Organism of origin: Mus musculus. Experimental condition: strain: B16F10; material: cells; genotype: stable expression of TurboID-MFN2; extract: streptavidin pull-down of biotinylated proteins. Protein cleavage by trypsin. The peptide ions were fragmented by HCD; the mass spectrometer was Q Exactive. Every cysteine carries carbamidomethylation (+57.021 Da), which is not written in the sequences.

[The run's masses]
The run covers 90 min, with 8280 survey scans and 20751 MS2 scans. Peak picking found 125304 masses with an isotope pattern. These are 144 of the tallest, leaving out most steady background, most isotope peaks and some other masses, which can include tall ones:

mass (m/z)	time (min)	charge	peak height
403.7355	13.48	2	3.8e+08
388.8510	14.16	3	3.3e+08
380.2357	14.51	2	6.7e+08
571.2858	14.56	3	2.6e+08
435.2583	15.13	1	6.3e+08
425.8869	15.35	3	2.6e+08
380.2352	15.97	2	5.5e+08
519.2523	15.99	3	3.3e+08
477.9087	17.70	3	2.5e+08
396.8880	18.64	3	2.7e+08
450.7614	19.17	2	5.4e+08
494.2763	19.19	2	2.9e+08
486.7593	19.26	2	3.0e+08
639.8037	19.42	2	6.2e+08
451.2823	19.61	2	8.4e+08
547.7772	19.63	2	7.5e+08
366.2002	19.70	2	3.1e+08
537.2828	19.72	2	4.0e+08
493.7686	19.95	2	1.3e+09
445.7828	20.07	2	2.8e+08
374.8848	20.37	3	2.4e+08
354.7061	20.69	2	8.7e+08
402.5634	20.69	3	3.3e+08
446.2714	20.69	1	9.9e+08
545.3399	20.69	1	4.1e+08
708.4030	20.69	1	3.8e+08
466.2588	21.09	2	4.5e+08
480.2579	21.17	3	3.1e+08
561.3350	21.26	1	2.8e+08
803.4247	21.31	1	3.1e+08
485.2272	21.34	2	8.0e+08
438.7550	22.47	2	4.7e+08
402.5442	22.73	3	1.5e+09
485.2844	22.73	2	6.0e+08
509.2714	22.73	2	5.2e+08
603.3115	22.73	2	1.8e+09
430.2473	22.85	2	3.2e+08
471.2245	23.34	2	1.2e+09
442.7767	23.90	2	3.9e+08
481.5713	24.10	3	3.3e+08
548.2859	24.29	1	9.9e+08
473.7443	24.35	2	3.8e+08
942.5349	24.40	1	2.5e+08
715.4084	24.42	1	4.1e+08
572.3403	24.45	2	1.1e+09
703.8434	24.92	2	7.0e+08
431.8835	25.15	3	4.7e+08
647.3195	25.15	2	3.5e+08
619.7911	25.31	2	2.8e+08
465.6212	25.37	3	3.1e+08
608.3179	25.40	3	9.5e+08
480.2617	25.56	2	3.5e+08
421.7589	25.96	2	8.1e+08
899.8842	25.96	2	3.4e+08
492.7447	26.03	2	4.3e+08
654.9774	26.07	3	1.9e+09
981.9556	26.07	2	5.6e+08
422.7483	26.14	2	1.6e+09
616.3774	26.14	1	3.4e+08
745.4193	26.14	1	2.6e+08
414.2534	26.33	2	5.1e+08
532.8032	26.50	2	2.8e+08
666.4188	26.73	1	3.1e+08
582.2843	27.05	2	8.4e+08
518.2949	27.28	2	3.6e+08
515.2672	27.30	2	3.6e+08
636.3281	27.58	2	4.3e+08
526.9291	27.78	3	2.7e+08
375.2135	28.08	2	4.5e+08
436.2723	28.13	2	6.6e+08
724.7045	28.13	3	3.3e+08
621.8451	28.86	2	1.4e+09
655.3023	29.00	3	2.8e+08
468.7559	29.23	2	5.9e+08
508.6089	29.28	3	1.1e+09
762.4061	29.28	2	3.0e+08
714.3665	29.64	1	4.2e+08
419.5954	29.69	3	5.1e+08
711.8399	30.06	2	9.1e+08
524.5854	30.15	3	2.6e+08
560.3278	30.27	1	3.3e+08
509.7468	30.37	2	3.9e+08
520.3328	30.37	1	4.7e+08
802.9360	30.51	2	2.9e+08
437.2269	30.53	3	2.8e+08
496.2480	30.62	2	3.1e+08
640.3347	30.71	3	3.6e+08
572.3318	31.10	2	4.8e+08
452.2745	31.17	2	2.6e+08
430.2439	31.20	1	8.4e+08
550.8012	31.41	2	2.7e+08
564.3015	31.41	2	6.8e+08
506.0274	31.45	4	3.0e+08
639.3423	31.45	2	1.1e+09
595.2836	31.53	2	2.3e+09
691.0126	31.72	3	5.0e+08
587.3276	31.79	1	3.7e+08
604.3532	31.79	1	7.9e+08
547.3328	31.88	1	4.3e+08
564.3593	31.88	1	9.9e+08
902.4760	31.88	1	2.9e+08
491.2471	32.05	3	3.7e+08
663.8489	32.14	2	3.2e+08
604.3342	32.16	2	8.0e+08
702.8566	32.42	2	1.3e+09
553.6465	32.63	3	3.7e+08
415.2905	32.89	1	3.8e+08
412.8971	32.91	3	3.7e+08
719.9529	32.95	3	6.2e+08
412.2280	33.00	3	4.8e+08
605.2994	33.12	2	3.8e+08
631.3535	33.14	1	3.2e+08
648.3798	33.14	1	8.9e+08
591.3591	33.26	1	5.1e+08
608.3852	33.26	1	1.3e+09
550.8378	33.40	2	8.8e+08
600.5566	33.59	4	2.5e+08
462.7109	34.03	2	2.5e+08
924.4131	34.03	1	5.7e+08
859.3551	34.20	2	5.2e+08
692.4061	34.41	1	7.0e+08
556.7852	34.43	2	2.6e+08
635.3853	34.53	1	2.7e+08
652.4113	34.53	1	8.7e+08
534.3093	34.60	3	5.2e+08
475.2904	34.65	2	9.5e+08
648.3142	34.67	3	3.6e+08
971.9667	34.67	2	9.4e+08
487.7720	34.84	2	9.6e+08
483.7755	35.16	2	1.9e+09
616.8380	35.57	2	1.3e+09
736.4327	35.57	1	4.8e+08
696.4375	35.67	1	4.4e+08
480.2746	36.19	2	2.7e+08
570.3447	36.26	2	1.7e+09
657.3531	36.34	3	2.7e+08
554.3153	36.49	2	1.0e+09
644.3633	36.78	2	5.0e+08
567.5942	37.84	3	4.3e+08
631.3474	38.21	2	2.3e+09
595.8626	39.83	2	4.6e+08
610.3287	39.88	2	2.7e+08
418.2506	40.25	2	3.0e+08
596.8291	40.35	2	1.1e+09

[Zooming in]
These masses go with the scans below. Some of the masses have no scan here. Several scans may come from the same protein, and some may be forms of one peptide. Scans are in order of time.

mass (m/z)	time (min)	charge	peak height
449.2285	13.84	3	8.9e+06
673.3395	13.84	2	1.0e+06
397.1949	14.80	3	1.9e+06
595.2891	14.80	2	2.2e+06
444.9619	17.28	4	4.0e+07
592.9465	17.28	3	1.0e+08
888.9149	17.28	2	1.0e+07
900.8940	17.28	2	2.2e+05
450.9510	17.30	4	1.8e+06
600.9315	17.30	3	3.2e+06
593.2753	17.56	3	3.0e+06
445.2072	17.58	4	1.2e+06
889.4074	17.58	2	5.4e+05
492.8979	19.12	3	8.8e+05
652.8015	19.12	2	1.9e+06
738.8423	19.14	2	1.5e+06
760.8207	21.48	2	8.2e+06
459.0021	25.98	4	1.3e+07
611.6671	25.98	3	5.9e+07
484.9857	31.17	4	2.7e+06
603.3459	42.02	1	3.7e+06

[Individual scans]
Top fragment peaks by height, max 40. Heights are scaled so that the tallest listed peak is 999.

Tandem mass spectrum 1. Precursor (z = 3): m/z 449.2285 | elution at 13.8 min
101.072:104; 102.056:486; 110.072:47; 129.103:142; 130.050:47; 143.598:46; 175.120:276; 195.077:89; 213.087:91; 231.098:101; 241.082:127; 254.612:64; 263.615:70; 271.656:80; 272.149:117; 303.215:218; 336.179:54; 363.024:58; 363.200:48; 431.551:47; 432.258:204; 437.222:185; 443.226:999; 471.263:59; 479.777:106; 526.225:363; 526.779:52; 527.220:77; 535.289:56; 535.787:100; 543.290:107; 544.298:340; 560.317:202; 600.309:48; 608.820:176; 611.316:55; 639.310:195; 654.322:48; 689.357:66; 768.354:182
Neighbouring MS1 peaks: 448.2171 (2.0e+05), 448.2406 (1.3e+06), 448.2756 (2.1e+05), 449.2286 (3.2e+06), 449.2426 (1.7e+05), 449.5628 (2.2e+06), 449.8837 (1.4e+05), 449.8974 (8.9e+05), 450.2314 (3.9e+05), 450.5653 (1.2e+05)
Best hit: EEERLEQEKR
How sure: very high, 99%
Explained peaks: parent-18^3+ = 443.226, a1 = 102.056, b4-18 = 526.225, y8^2+ = 544.298, y1 = 175.120, y2 = 303.215, y3 = 432.258, y4 = 560.317, b5-18 = 639.310, b6-18 = 768.354, y9^2+ = 608.820, b2-18 = 241.082, y4-17^2+ = 272.149, y4-17 = 543.290, y7^2+ = 479.777, immonium Q = 101.072, a2 = 231.098, y8-17^2+ = 535.787, y4-18^2+ = 271.656, b4-18^2+ = 263.615, y5 = 689.357, y7-17^2+ = 471.263, y8-18^2+ = 535.289, y5-18^2+ = 336.179, y9-17^2+ = 600.309, y8^3+ = 363.200, y2-17^2+ = 143.598

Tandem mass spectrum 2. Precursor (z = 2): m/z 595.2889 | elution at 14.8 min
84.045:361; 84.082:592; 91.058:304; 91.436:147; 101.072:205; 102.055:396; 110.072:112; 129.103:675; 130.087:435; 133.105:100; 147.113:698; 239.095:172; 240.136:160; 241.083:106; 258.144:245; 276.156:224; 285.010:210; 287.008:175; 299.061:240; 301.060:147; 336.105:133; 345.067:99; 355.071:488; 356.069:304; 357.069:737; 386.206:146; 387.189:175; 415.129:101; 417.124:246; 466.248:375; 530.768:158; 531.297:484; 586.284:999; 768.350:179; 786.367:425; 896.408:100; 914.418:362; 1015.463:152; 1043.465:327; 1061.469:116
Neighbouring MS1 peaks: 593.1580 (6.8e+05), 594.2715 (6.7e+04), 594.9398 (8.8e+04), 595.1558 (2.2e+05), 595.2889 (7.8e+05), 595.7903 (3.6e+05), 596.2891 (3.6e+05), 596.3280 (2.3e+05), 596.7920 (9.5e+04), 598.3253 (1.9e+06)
Compared with scan 1, the neutral mass is about 156.10 Da lighter. Moved by the same mass, divided by the ion's charge: scan 1's y2 to 147.113 (y1 here), y3 to 276.156 (y2 here), y8^2+ to 466.248 (y7^2+ here), y9^2+ to 530.768 (y8^2+ here).
Best hit: EEERLEQEK
How sure: very high, 99%
Explained peaks: parent-18^2+ = 586.284, y1 = 147.113, y1-18 = 129.103, immonium K-17 = 84.082, y1-17 = 130.087, b6 = 786.367, a1 = 102.055, y7^2+ = 466.248, b7 = 914.418, immonium E-18 = 84.045, b8 = 1043.465, y2-18 = 258.144, y2 = 276.156, immonium Q = 101.072, b6-18 = 768.350, y3-17 = 387.189, y8^2+ = 530.768, y3-18 = 386.206, b2-18 = 241.083, b7-18 = 896.408

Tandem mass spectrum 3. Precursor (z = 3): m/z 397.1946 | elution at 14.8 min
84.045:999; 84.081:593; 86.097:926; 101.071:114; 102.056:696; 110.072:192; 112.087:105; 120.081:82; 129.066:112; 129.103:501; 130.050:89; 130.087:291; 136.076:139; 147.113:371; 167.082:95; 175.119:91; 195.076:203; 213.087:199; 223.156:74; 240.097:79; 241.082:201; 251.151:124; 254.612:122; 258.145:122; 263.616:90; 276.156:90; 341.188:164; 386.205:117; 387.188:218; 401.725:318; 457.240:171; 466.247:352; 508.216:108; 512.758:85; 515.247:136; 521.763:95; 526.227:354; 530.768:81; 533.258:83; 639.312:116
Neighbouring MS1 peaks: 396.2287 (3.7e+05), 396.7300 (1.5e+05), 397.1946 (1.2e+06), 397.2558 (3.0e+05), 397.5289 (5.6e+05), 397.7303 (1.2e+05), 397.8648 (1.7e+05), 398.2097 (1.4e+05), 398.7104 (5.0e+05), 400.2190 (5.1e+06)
The same neutral mass as scan 2, in a different charge state and at about the same time. Shared peaks include that scan's y1, y2, y7^2+ and y8^2+.
Best hit: EEERLEQEK
How sure: very high, 99%
Explained peaks: immonium E-18 = 84.045, immonium L/I = 86.097, a1 = 102.056, immonium K-17 = 84.081, y1-18 = 129.103, y1 = 147.113, b4-18 = 526.227, y7^2+ = 466.247, y6^2+ = 401.725, y1-17 = 130.087, y3-17 = 387.188, b2-18 = 241.082, y7-18^2+ = 457.240, y4-18 = 515.247, y2-18 = 258.145, y3-18 = 386.205, b5-18 = 639.312, immonium Q = 101.071, immonium R-17 = 112.087, y8-18^2+ = 521.763, b4-18^2+ = 263.616, y2 = 276.156, y4 = 533.258, y8^2+ = 530.768

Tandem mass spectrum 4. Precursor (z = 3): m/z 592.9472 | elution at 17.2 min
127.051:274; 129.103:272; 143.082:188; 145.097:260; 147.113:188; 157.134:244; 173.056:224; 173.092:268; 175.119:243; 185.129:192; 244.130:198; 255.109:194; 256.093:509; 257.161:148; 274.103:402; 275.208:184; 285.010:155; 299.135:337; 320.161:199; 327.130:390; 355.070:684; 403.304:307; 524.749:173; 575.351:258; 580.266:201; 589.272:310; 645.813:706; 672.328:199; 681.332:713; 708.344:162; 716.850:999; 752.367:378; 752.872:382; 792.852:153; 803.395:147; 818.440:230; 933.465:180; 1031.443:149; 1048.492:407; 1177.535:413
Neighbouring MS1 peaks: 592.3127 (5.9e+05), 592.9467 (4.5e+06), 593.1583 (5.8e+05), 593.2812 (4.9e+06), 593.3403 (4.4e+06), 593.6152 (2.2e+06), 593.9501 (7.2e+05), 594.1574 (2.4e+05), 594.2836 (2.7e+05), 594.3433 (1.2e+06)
Best hit: GDTAAALEDDNEGDKKK
How sure: very high, 99%
Explained peaks: y13^2+ = 716.850, y12^2+ = 681.332, y11^2+ = 645.813, b3-18 = 256.093, y10 = 1177.535, y9 = 1048.492, b3 = 274.103, b4-18 = 327.130, y14^2+ isotope = 752.872, y14^2+ = 752.367, y10^2+ = 589.272, y3 = 403.304, y1-18 = 129.103, internal TA = 173.092, internal TA-28 = 145.097, y5 = 575.351, internal AL-28 = 157.134, y7 = 818.440, b2 = 173.056, y10-18^2+ = 580.266, y12-18^2+ = 672.328, internal DK = 244.130, internal AL = 185.129, internal AA = 143.082, y1 = 147.113, y2 = 275.208, y8 = 933.465, y9^2+ = 524.749

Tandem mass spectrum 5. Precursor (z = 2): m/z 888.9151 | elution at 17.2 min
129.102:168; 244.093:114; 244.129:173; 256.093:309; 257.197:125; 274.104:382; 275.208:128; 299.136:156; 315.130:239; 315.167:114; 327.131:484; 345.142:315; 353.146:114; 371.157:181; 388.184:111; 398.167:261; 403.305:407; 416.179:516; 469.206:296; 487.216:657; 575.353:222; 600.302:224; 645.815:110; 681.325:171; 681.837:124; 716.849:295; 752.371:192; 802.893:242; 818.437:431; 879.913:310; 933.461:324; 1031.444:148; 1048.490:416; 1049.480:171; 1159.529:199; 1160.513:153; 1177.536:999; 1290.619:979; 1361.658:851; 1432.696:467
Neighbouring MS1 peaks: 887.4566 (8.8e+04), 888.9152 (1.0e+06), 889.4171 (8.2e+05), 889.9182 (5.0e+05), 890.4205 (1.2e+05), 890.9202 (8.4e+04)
Same neutral mass as scan 4, in a different charge state and at about the same time. Shared peaks include that scan's y7, y8, y9, y10, y11^2+, y12^2+, y13^2+ and y14^2+.
Best hit: GDTAAALEDDNEGDKKK
How sure: very high, 99%
Explained peaks: y10 = 1177.536, y11 = 1290.619, y12 = 1361.658, b6 = 487.216, b5 = 416.179, b4-18 = 327.131, y13 = 1432.696, y7 = 818.437, y9 = 1048.490, y3 = 403.305, b3 = 274.104, y8 = 933.461, b4 = 345.142, parent-18^2+ = 879.913, b3-18 = 256.093, b6-18 = 469.206, y13^2+ = 716.849, b5-18 = 398.167, y15^2+ = 802.893, b7 = 600.302, y5 = 575.353, y10-18 = 1159.529, y14^2+ = 752.371, internal DK = 244.129, y12^2+ = 681.325, y1-18 = 129.102, y10-17 = 1160.513, y2 = 275.208, y2-18 = 257.197, internal TAAA = 315.167, internal NE = 244.093, a5 = 388.184, y11^2+ = 645.815

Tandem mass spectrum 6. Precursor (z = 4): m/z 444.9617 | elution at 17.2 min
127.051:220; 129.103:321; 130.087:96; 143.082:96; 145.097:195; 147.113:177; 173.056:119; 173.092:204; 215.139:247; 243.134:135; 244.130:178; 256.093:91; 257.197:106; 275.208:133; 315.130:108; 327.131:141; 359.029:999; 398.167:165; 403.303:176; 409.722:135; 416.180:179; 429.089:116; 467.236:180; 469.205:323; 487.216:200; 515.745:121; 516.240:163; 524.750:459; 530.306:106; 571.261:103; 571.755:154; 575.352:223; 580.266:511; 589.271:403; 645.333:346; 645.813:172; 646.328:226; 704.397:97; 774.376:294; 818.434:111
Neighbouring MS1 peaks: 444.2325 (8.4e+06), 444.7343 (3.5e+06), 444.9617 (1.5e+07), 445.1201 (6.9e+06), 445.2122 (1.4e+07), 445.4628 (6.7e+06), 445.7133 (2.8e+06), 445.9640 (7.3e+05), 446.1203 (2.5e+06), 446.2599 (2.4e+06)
The same neutral mass as scan 5, in a different charge state and at about the same time. Shared peaks include scan 5's b5, b6, y2, y3, y5, y7 and y11^2+.
Best hit: GDTAAALEDDNEGDKKK
How sure: very high, 99%
Explained peaks: y10-18^2+ = 580.266, y9^2+ = 524.750, y10^2+ = 589.271, b6-18 = 469.205, y1-18 = 129.103, internal LE-28 = 215.139, y5 = 575.352, internal TA = 173.092, b6 = 487.216, internal TA-28 = 145.097, y8^2+ = 467.236, b5 = 416.180, internal DK = 244.130, y1 = 147.113, y3 = 403.303, y11^2+ = 645.813, b5-18 = 398.167, y9-17^2+ = 516.240, b4-18 = 327.131, internal LE = 243.134, y7^2+ = 409.722, y2 = 275.208, y9-18^2+ = 515.745, b2 = 173.056, y7 = 818.434, y2-18 = 257.197, y6 = 704.397, y1-17 = 130.087, internal AA = 143.082, b3-18 = 256.093

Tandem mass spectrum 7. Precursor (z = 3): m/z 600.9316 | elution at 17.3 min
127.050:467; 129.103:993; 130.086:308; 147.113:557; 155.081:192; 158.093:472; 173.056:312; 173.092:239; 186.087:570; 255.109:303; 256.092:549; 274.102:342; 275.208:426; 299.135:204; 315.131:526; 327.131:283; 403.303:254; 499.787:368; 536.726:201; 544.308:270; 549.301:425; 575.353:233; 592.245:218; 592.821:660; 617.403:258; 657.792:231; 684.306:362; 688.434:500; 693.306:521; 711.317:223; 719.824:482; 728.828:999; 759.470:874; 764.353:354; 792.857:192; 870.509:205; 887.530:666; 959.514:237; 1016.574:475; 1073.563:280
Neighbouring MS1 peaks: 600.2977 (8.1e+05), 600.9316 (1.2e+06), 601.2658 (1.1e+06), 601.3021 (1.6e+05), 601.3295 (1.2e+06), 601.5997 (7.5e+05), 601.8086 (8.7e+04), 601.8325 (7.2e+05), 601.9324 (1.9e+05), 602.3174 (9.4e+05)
Against scan 4, the neutral mass is about 23.95 Da heavier. Recurring here: scan 4's b2, b3, y1, y2, y3 and y5. Moved by the same mass, divided by the ion's charge: scan 4's y9^2+ to 536.726, y11^2+ to 657.792, y12^2+ to 693.306, y13^2+ to 728.828, y14^2+ to 764.353.
Best hit: GDTAAALEDDNEGDKKK with an aluminium ion in place of three protons (+23.958 Da) (unlocalised)
How sure: high, 90%
Explained peaks: y13^2+ = 728.828, y1-18 = 129.103, y1 = 147.113, b3-18 = 256.092, y12^2+ = 693.306, y13-18^2+ = 719.824, y2 = 275.208, y12-18^2+ = 684.306, y14^2+ = 764.353, b3 = 274.102, b2 = 173.056, y1-17 = 130.086, b4-18 = 327.131, y3 = 403.303, internal TA = 173.092, y5 = 575.353, y11^2+ = 657.792, y10-18^2+ = 592.245, y9^2+ = 536.726, internal TA-18 = 155.081

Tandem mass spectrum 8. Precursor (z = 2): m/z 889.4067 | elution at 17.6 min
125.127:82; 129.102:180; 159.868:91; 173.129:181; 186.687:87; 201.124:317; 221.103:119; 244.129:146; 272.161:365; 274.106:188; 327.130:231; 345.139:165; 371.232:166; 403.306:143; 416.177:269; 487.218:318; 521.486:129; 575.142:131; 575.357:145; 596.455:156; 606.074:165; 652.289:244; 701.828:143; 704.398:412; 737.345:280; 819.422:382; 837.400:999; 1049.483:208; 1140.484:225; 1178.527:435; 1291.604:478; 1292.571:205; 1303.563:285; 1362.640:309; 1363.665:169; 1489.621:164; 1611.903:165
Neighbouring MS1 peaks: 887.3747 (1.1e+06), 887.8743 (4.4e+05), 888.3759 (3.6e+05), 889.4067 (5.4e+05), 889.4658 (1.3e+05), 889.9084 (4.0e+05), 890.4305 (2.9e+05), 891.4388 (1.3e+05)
Relative to scan 4, the neutral mass is about 0.98 Da heavier. The peaks in common include that scan's b3, y3 and y5. Shifted by that mass: that scan's y7 to 819.422, y9 to 1049.483, y10 to 1178.527.
Best hit: GDTAAALEDDN[Deamidated]EGDKKK
How sure: very high, 99%
Explained peaks: y11 = 1291.604, y10 = 1178.527, y6 = 704.398, y7 = 819.422, b6 = 487.218, y12 = 1362.640, b5 = 416.177, b4-18 = 327.130, y9 = 1049.483, b3 = 274.106, y1-18 = 129.102, b4 = 345.139, internal DK = 244.129, y5 = 575.357, y3 = 403.306

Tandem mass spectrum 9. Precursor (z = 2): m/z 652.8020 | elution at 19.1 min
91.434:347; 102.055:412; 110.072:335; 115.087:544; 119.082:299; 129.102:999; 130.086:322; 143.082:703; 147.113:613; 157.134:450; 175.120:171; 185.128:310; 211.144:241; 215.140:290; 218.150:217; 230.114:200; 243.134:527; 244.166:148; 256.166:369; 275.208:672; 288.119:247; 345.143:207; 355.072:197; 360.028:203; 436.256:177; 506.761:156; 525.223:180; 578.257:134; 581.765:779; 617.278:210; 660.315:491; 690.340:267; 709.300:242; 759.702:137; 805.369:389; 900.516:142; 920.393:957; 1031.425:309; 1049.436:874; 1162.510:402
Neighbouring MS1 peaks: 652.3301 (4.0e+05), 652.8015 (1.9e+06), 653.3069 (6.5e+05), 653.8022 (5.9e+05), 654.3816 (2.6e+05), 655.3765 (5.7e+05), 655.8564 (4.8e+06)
Best hit: AALEDDNEGDKK
How sure: very high, 99%
Explained peaks: y1-18 = 129.102, y8 = 920.393, y9 = 1049.436, y10^2+ = 581.765, b2 = 143.082, y2 = 275.208, y1 = 147.113, a2 = 115.087, internal LE = 243.134, internal AL-28 = 157.134, immonium E = 102.055, y7 = 805.369, b3 = 256.166, y1-17 = 130.086, internal AL = 185.128, y9-18 = 1031.425, internal LE-28 = 215.140, y6 = 690.340, y11^2+ = 617.278, y9^2+ = 525.223

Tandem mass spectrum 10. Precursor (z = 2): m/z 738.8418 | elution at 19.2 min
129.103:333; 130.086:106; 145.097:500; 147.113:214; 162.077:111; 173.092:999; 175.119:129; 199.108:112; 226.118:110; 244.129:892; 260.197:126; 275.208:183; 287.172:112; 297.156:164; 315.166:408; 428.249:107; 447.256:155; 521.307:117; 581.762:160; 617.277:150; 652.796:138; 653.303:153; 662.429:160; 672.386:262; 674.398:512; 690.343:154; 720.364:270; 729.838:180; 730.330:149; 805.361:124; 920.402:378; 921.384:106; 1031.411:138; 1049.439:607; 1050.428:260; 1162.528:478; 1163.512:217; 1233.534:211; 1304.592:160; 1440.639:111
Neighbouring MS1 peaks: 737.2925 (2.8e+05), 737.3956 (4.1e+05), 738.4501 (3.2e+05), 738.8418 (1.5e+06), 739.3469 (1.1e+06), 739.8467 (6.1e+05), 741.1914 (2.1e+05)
Relative to scan 9, this peptide measures about 172.08 Da heavier. The two peak together, so the shorter may have broken off the longer in the ion source. Shared peaks include that scan's y1, y2, y6, y7, y8, y9, y10^2+ and y11^2+. Moved by the same mass: scan 9's b2 to 315.166 (b4 here), b3 to 428.249 (b5 here).
Best hit: TAAALEDDNEGDKK
How sure: very high, 99%
Explained peaks: b2 = 173.092, b3 = 244.129, y9 = 1049.439, a2 = 145.097, y10 = 1162.528, b4 = 315.166, y8 = 920.402, y1-18 = 129.103, y1 = 147.113, y2 = 275.208, parent-18^2+ = 729.838, b4-18 = 297.156, y10^2+ = 581.762, y12 = 1304.592, y4 = 447.256, y6 = 690.343, y12^2+ isotope = 653.303, y11^2+ = 617.277, parent-17^2+ = 730.330, y9-18 = 1031.411, y12^2+ = 652.796, y7 = 805.361, a4 = 287.172, b3-18 = 226.118, b5 = 428.249, y1-17 = 130.086

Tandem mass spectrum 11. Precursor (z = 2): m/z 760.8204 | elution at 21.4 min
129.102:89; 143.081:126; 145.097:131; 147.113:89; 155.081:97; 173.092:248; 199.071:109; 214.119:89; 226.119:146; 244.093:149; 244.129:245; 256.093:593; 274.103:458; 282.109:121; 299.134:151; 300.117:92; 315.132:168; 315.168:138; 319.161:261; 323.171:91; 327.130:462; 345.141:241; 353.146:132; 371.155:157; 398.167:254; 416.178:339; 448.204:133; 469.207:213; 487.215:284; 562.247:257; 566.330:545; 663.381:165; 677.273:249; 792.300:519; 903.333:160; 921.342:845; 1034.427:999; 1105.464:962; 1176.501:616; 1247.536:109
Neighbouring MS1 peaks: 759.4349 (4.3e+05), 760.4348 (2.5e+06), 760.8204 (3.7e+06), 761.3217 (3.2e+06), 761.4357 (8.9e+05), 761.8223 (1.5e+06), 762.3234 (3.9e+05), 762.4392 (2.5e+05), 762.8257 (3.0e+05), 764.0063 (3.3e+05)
Against scan 5, the neutral mass is about 256.19 Da lighter. Recurring here: scan 5's b3, b4, b5 and b6. Moved by the same mass: that scan's y3 to 147.113 (y1 here), y5 to 319.161 (y3 here), y7 to 562.247 (y5 here), y8 to 677.273 (y6 here), y9 to 792.300 (y7 here).
Best hit: GDTAAALEDDNEGDK
How sure: very high, 99%
Explained peaks: y9 = 1034.427, y10 = 1105.464, y8 = 921.342, y11 = 1176.501, b3-18 = 256.093, y7 = 792.300, b4-18 = 327.130, b3 = 274.103, b5 = 416.178, b6 = 487.215, y3 = 319.161, y5 = 562.247, b5-18 = 398.167, y6 = 677.273, internal TA = 173.092, y2-18 = 244.129, b4 = 345.141, b6-18 = 469.207, y8-18 = 903.333, internal NE = 244.093, internal TAAA = 315.168, y4 = 448.204, internal TA-28 = 145.097, internal AA = 143.081, y12 = 1247.536, internal TA-18 = 155.081, y1 = 147.113, y1-18 = 129.102, internal AAA = 214.119

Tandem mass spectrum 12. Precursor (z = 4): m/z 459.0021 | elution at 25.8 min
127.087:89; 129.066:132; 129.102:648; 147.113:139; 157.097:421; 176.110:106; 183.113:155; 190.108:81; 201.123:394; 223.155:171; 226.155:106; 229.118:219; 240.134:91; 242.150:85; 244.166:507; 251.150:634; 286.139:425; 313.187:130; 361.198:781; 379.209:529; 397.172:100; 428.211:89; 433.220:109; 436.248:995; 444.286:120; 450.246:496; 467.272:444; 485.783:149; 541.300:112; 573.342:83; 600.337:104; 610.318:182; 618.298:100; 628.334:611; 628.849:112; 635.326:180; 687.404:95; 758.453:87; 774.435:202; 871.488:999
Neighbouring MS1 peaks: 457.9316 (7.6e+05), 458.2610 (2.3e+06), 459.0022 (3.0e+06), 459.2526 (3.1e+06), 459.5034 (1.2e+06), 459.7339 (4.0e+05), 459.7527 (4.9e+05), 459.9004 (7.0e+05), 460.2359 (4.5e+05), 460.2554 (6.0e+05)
Best hit: HLQAQGVEVPSKDSLPK
How sure: very high, 99%
Explained peaks: y8 = 871.488, y8^2+ = 436.248, b3-18 = 361.198, y1-18 = 129.102, b2 = 251.150, internal PSKDSL = 628.334, b3 = 379.209, y2 = 244.166, b4 = 450.246, internal GVE = 286.139, internal GV = 157.097, internal SL = 201.123, internal VE = 229.118, y7 = 774.435, b6 = 635.326, a2 = 223.155, internal SL-18 = 183.113, y9^2+ = 485.783, y1 = 147.113, internal LQA = 313.187, y4 = 444.286, y5-18 = 541.300, b4-17 = 433.220, y2-18 = 226.155, b6-17 = 618.298, y6 = 687.404, internal PSKD = 428.211, internal LQ = 242.150, b3^2+ = 190.108

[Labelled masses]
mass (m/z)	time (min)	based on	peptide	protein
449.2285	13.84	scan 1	EEERLEQEKR	Eif5b
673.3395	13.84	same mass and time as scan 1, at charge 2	EEERLEQEKR	Eif5b
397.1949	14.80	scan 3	EEERLEQEK	Eif5b
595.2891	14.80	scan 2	EEERLEQEK	Eif5b
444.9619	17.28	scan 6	GDTAAALEDDNEGDKKK	Eif5b
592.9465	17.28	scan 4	GDTAAALEDDNEGDKKK	Eif5b
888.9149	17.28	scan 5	GDTAAALEDDNEGDKKK	Eif5b
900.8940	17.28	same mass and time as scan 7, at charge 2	GDTAAALEDDNEGDKKK, carrying an aluminium ion in place of three protons (+23.958 Da) at an undetermined site	Eif5b
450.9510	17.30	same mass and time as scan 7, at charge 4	GDTAAALEDDNEGDKKK with an aluminium ion in place of three protons (+23.958 Da) (unlocalised)	Eif5b
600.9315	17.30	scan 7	GDTAAALEDDNEGDKKK + an aluminium ion in place of three protons (+23.958 Da) (site open)	Eif5b
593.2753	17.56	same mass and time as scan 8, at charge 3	GDTAAALEDDN[Deamidated]EGDKKK	Eif5b
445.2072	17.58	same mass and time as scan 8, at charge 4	GDTAAALEDDN[Deamidated]EGDKKK	Eif5b
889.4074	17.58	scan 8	GDTAAALEDDN[Deamidated]EGDKKK	Eif5b
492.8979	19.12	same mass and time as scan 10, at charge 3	TAAALEDDNEGDKK	Eif5b
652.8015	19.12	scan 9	AALEDDNEGDKK	Eif5b
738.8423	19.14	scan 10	TAAALEDDNEGDKK	Eif5b
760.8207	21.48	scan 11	GDTAAALEDDNEGDK	Eif5b
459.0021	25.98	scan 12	HLQAQGVEVPSKDSLPK	Eif5b
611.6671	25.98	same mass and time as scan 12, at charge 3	HLQAQGVEVPSKDSLPK	Eif5b
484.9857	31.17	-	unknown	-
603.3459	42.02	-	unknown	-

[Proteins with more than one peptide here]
- Scans 1, 2, 3, 4, 5, 6, 7, 8, 9, 10, 11 and 12: 7 peptides of Eukaryotic translation initiation factor 5B (Eif5b, Q05D44). These scans cover residues 298-314, 377-386 and 424-440 of its 1216 residues.